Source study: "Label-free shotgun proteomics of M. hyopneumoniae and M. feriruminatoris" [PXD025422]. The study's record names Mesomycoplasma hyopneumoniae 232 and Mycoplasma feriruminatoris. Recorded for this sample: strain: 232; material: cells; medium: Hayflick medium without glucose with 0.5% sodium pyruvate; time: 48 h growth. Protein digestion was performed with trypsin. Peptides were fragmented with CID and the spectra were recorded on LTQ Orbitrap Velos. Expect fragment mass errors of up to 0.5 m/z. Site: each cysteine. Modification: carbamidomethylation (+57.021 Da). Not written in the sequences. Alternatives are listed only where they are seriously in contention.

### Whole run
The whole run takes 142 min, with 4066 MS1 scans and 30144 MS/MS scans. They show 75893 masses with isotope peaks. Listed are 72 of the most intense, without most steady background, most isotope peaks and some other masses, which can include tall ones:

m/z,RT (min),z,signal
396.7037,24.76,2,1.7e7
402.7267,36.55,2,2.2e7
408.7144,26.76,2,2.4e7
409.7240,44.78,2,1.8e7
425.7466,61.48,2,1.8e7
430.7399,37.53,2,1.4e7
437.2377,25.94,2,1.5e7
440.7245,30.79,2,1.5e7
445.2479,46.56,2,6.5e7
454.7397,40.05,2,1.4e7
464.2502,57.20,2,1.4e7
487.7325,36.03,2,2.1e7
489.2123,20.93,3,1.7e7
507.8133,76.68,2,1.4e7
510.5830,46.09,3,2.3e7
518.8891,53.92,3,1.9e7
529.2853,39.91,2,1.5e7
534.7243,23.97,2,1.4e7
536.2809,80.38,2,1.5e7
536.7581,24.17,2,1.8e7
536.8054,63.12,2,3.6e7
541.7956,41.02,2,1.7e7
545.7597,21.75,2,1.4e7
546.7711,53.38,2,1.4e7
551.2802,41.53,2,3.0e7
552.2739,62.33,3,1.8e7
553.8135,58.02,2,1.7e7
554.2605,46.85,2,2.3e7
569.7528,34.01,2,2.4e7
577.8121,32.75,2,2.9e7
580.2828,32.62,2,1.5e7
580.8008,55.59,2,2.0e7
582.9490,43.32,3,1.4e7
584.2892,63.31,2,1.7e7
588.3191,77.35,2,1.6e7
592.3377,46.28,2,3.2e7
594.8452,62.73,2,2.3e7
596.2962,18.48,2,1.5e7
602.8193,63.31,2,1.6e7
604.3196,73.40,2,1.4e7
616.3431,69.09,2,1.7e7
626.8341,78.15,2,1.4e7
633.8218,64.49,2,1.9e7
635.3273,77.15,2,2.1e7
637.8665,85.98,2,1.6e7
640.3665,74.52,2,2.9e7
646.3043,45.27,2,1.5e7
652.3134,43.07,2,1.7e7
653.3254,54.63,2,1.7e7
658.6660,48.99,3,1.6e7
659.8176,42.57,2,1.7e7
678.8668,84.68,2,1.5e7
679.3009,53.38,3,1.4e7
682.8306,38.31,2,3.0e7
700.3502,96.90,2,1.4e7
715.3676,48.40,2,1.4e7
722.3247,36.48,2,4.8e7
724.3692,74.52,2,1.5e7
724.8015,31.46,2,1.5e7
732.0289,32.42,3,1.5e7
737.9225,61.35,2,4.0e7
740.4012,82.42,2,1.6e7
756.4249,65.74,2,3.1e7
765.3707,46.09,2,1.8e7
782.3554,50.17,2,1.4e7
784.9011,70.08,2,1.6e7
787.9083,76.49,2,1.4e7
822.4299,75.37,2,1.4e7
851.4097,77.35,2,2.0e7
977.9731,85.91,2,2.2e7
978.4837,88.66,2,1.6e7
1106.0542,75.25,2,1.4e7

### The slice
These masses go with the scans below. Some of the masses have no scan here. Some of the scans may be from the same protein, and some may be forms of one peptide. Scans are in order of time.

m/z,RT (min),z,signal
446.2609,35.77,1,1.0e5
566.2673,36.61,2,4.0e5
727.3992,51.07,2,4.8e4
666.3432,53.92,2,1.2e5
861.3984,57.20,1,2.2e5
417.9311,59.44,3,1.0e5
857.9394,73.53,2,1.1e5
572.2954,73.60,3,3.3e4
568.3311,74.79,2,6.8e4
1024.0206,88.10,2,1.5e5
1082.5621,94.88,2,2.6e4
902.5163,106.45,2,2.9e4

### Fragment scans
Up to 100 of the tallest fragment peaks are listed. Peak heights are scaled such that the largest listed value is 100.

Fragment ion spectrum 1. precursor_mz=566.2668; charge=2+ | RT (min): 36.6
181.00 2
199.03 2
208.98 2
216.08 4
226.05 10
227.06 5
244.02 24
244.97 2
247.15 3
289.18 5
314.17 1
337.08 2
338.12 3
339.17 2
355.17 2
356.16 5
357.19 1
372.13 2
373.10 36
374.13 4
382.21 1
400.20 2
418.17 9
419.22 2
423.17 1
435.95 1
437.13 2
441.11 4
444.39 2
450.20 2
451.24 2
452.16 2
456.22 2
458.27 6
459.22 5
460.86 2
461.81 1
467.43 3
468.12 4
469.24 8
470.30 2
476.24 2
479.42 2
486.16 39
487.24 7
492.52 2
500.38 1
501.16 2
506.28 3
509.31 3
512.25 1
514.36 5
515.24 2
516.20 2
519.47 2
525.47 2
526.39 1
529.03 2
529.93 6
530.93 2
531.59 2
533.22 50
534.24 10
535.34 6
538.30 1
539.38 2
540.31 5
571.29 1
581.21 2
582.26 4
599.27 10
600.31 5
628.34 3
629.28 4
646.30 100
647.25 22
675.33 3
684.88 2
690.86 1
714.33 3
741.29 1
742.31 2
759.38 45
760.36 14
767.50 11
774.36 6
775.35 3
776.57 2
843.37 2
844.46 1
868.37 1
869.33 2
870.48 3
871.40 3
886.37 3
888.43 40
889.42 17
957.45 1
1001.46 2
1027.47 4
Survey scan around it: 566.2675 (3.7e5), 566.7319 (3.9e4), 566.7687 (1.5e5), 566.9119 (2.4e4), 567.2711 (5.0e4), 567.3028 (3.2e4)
First choice: NEEIIDENR [99%]
Labelled peaks:
mz,ion
216.08,a2
226.05,b2-H2O
244.02,b2
289.18,y2
355.17,b3-H2O
356.16,b3-NH3
357.19,b3-NH3 isotope
373.10,b3
374.13,b3 isotope
418.17,y3
419.22,y3 isotope
468.12,b4-H2O
469.24,b4-NH3
470.30,b4-NH3 isotope
486.16,b4
487.24,b4 isotope
509.31,y8++
516.20,y4-NH3
533.22,y4
534.24,y4 isotope
582.26,b5-NH3
599.27,b5
600.31,b5 isotope
628.34,y5-H2O
629.28,y5-NH3
646.30,y5
647.25,y5 isotope
714.33,b6
759.38,y6
760.36,y6 isotope
870.48,y7-H2O
888.43,y7
889.42,y7 isotope

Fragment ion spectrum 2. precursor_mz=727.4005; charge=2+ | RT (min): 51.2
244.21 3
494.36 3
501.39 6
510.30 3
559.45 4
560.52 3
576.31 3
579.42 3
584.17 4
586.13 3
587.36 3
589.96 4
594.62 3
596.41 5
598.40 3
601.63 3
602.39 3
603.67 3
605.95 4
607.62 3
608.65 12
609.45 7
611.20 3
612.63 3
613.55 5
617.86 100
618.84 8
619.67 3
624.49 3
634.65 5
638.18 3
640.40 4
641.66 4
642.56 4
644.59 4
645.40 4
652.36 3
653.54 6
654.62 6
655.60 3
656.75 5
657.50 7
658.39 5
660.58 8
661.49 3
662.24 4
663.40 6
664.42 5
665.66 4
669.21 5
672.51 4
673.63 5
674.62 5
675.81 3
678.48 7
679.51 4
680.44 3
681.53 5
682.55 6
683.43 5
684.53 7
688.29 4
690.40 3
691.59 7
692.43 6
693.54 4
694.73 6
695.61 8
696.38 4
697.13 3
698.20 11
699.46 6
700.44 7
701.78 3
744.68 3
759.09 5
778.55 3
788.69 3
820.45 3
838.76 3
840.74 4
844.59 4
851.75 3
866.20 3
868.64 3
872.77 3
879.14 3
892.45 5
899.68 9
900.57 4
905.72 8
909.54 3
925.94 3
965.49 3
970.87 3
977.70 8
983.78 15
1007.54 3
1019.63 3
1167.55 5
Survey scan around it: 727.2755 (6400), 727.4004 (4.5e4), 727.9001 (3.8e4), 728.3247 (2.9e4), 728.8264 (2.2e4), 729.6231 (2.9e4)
First choice: no peptide assigned

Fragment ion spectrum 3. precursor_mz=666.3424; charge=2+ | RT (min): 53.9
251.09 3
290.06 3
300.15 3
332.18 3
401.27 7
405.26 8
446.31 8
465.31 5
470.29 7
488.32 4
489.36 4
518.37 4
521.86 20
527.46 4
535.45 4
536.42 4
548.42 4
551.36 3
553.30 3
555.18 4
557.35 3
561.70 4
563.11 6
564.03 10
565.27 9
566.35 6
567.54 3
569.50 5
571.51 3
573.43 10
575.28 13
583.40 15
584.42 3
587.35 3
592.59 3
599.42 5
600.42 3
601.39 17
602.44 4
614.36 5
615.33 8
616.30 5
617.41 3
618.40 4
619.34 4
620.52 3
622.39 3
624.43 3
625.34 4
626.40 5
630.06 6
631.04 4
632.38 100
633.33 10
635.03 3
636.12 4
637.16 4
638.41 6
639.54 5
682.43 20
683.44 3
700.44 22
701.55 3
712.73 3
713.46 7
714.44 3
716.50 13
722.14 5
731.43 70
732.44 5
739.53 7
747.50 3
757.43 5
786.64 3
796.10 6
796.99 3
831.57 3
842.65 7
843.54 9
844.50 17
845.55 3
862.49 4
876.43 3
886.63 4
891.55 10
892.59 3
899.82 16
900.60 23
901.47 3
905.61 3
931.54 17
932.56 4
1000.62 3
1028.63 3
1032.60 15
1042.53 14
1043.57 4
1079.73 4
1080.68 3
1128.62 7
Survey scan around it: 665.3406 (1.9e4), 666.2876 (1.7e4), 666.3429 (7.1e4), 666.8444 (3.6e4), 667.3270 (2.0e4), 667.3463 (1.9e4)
First choice: GEITSLVGENGAGK [99%]
Labelled peaks:
mz,ion
300.15,b3
332.18,y4
401.27,b4
446.31,y5
470.29,b5-H2O
488.32,b5
557.35,y6-H2O
573.43,a6 or y12++
575.28,y6
583.40,b6-H2O
584.42,b6-H2O isotope
601.39,b6
602.44,b6 isotope
614.36,y7-H2O
615.33,y7-NH3
632.38,y7
633.33,y7 isotope
682.43,b7-H2O
683.44,b7-H2O isotope
700.44,b7
701.55,b7 isotope
713.46,y8-H2O
731.43,y8
732.44,y8 isotope
739.53,b8-H2O
757.43,b8
844.50,y9
845.55,y9 isotope
931.54,y10
932.56,y10 isotope
1000.62,b10
1032.60,y11

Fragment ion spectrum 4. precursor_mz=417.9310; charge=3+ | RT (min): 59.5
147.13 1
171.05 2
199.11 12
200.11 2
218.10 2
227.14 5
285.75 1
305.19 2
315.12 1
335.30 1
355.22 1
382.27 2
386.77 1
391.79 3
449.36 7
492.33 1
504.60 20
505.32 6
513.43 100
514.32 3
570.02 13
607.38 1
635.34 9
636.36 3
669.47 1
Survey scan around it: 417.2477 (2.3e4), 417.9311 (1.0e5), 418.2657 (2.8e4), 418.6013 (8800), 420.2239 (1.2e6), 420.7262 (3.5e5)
First choice: LIQDIVGRPLK [99%]
Labelled peaks:
mz,ion
199.11,a2
227.14,b2
391.79,y7++
449.36,y8++
504.60,y9-H2O++
513.43,y4 or y9++
570.02,y10++
669.47,y6

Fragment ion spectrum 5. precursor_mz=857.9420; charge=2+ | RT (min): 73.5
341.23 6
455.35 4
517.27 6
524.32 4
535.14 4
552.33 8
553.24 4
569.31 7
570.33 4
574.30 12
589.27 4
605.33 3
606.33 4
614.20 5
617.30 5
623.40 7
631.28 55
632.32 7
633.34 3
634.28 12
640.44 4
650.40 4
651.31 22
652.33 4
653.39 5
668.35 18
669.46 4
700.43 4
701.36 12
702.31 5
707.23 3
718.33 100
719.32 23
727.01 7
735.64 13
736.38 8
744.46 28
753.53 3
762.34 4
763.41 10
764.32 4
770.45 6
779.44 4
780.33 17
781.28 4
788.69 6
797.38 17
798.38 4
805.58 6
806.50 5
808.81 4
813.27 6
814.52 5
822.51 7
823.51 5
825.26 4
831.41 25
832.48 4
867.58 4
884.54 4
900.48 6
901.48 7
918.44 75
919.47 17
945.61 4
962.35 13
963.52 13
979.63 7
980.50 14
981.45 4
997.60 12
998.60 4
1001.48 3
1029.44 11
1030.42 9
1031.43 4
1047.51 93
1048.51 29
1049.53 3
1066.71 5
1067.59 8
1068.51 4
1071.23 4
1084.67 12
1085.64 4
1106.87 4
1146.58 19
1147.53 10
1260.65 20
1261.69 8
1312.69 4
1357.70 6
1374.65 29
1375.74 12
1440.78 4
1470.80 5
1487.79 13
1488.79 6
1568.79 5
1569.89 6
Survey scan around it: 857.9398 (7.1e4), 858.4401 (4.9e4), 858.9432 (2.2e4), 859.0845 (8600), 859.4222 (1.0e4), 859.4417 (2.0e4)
First choice: NILNNVESLSGGNQQK [99%]
Labelled peaks:
mz,ion
341.23,b3
455.35,b4
517.27,y4
524.32,y10++
552.33,b5-NH3
553.24,b5-NH3 isotope
569.31,b5
574.30,y5
631.28,y6
632.32,y6 isotope
640.44,a6
650.40,b6-H2O
651.31,b6-NH3
652.33,b6-NH3 isotope
668.35,b6
669.46,b6 isotope
701.36,y7-NH3
702.31,y7-NH3 isotope
718.33,y7
719.32,y7 isotope
744.46,y14++
779.44,b7-H2O
780.33,b7-NH3
781.28,b7-NH3 isotope
797.38,b7
798.38,b7 isotope
831.41,y8
832.48,y8 isotope
884.54,b8
900.48,y9-H2O
901.48,y9-NH3
918.44,y9
919.47,y9 isotope
980.50,b9-NH3
981.45,b9-NH3 isotope
997.60,b9
998.60,b9 isotope
1029.44,y10-H2O
1047.51,y10
1048.51,y10 isotope
1067.59,b10-NH3
1068.51,b10-NH3 isotope
1084.67,b10
1085.64,b10 isotope
1146.58,y11
1147.53,y11 isotope
1260.65,y12
1261.69,y12 isotope
1312.69,b13
1357.70,y13-NH3
1374.65,y13
1375.74,y13 isotope
1440.78,b14
1470.80,y14-NH3
1487.79,y14
1488.79,y14 isotope
1568.79,b15
1569.89,b15 isotope

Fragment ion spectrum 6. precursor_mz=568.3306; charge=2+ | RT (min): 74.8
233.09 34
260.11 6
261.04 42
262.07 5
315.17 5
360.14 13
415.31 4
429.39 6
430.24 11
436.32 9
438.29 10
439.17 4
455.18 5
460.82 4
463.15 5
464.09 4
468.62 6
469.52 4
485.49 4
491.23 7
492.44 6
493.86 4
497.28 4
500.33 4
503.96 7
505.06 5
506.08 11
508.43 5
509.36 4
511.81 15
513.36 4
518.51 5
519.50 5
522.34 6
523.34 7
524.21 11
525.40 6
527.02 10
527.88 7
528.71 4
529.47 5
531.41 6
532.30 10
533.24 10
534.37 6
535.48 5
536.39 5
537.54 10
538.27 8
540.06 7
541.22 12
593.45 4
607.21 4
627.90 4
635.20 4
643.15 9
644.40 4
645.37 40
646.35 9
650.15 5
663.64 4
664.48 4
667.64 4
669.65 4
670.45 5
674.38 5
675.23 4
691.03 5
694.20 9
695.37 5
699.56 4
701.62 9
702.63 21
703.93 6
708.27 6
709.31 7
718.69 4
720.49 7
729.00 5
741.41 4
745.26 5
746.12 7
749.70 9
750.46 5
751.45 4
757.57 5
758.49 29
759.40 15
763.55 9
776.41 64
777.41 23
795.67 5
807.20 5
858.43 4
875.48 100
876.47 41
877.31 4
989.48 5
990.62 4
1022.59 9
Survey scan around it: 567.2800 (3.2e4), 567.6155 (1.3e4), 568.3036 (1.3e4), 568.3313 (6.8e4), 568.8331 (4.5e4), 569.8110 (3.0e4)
First choice: IFVMSQGIIK [99%]
Labelled peaks:
mz,ion
233.09,a2
260.11,y2
261.04,b2
360.14,b3
430.24,y4
438.29,y8++
491.23,b4
511.81,y9++
541.22,y5-NH3
645.37,y6
646.35,y6 isotope
758.49,y7-H2O
776.41,y7
777.41,y7 isotope
875.48,y8
989.48,b9
990.62,b9 isotope
1022.59,y9

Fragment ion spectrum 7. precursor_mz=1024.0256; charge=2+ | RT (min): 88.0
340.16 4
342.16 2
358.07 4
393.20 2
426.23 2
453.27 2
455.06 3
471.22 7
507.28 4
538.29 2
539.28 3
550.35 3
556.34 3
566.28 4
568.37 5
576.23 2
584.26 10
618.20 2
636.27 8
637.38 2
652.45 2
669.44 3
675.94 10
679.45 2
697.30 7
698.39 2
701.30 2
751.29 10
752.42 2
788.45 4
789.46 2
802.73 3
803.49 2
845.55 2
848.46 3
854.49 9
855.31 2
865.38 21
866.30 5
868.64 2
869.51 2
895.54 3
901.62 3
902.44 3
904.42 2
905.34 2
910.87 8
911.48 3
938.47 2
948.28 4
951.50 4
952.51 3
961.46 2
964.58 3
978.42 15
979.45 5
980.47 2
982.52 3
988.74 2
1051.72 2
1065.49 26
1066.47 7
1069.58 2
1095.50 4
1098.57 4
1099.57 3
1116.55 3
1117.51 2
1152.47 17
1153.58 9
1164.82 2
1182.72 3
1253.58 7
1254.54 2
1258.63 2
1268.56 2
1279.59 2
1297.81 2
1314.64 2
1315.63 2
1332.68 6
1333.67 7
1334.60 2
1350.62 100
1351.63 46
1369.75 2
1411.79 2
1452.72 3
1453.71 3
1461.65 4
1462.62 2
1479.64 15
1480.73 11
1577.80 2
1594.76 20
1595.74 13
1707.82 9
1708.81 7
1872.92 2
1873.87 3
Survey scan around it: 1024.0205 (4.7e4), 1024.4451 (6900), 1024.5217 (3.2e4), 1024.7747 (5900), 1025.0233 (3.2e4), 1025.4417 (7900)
First choice: LLILDEPTSSLNDENAFR [99%]
Labelled peaks:
mz,ion
340.16,b3
393.20,y3
507.28,y4
550.35,b5-H2O
568.37,b5
636.27,y5
637.38,y5 isotope
669.44,a6
675.94,y12++
679.45,b6-H2O
697.30,b6
698.39,b6 isotope
751.29,y6
752.42,y6 isotope
854.49,y15++
865.38,y7
866.30,y7 isotope
895.54,b8
910.87,y16++
961.46,y8-NH3
964.58,b9-H2O
978.42,y8
979.45,y8 isotope
982.52,b9
1065.49,y9
1066.47,y9 isotope
1069.58,b10
1152.47,y10
1153.58,y10 isotope
1182.72,b11
1253.58,y11
1254.54,y11 isotope
1332.68,y12-H2O
1333.67,y12-NH3
1334.60,y12-NH3 isotope
1350.62,y12
1351.63,y12 isotope
1411.79,b13
1461.65,y13-H2O
1479.64,y13
1480.73,y13 isotope
1594.76,y14
1595.74,y14 isotope
1707.82,y15 or b16-H2O
1872.92,b17

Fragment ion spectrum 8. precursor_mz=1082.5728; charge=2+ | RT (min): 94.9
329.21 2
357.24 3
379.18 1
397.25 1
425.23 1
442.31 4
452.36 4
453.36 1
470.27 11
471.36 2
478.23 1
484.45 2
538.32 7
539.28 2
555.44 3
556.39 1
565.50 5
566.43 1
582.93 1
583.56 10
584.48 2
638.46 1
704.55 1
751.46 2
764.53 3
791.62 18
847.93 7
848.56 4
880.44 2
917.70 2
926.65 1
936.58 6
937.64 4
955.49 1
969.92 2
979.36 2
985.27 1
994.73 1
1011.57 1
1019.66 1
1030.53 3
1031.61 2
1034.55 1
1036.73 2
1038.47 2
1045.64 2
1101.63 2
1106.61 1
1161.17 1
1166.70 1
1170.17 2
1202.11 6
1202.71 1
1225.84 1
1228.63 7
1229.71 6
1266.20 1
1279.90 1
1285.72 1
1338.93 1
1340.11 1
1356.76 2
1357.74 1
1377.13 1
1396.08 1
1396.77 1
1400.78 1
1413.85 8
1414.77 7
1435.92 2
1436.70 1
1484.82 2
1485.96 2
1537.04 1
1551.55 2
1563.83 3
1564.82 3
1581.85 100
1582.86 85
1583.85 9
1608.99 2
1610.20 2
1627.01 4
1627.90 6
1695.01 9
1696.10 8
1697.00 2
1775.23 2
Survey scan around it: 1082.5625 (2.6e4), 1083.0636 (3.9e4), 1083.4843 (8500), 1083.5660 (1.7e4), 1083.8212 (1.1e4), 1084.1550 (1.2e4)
First choice: ILSGVIPAGQYEGDLIFEDK [90%]
Labelled peaks:
mz,ion
442.31,a5
452.36,b5-H2O
453.36,b5-H2O isotope
470.27,b5
471.36,b5 isotope
538.32,y4
539.28,y4 isotope
555.44,a6
565.50,b6-H2O
566.43,b6-H2O isotope
583.56,b6
584.48,b6 isotope
764.53,y6
791.62,y14++
847.93,y15++
969.92,y18++
1356.76,y11
1357.74,y11 isotope
1413.85,y12
1414.77,y12 isotope
1484.82,y13
1563.83,y14-H2O
1564.82,y14-NH3
1581.85,y14
1582.86,y14 isotope
1627.01,b16
1695.01,y15
1696.10,y15 isotope

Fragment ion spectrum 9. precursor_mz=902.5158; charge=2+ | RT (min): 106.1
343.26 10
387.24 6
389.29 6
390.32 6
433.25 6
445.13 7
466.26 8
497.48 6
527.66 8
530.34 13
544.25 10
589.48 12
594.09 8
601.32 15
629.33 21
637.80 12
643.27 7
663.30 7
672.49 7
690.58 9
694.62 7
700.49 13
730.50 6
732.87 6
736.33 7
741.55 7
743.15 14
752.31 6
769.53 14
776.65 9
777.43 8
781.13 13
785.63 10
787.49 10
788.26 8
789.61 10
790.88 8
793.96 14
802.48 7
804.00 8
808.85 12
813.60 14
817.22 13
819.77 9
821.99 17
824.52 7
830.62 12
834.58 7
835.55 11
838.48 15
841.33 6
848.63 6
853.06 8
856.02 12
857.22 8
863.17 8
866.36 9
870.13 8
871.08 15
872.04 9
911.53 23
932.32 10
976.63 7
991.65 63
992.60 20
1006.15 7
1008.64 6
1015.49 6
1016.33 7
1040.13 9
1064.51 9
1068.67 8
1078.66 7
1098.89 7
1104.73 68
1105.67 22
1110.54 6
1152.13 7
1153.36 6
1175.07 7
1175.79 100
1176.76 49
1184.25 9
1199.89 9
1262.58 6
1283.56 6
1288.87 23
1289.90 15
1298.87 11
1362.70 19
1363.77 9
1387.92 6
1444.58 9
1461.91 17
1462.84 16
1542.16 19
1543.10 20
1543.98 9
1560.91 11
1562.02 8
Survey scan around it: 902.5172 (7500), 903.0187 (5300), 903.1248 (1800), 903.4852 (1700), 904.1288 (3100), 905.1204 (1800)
First choice: VYGPVIALSDVTFVVPK [99%]
Labelled peaks:
mz,ion
343.26,y3
389.29,a4
589.48,y5
629.33,b6
690.58,y6
694.62,y13++
700.49,b7
743.15,y14++
785.63,a8
789.61,y7
813.60,b8
853.06,y16++
991.65,y9
992.60,y9 isotope
1104.73,y10
1105.67,y10 isotope
1175.79,y11
1176.76,y11 isotope
1288.87,y12
1289.90,y12 isotope
1362.70,b13
1363.77,b13 isotope
1387.92,y13
1461.91,b14
1462.84,b14 isotope
1560.91,b15
1562.02,b15 isotope

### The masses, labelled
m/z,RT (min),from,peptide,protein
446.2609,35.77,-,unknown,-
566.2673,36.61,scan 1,NEEIIDENR,mhp512
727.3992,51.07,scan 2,unknown,-
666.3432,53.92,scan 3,GEITSLVGENGAGK,mhp512
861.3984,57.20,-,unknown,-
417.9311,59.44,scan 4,LIQDIVGRPLK,mhp512
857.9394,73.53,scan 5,NILNNVESLSGGNQQK,mhp512
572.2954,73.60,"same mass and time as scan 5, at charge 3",NILNNVESLSGGNQQK,mhp512
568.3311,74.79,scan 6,IFVMSQGIIK,mhp512
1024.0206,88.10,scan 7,LLILDEPTSSLNDENAFR,mhp512
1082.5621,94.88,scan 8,ILSGVIPAGQYEGDLIFEDK,mhp512
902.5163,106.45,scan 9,VYGPVIALSDVTFVVPK,mhp512

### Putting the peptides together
- Scans 1, 3, 4, 5, 6, 7, 8 and 9: 8 peptides of ABC transporter ATP binding protein (mhp512, Q600E3, Mesomycoplasma hyopneumoniae). These scans cover residues 15-45, 51-70, 165-182, 229-248, 404-419 and 481-490 of its 512 residues.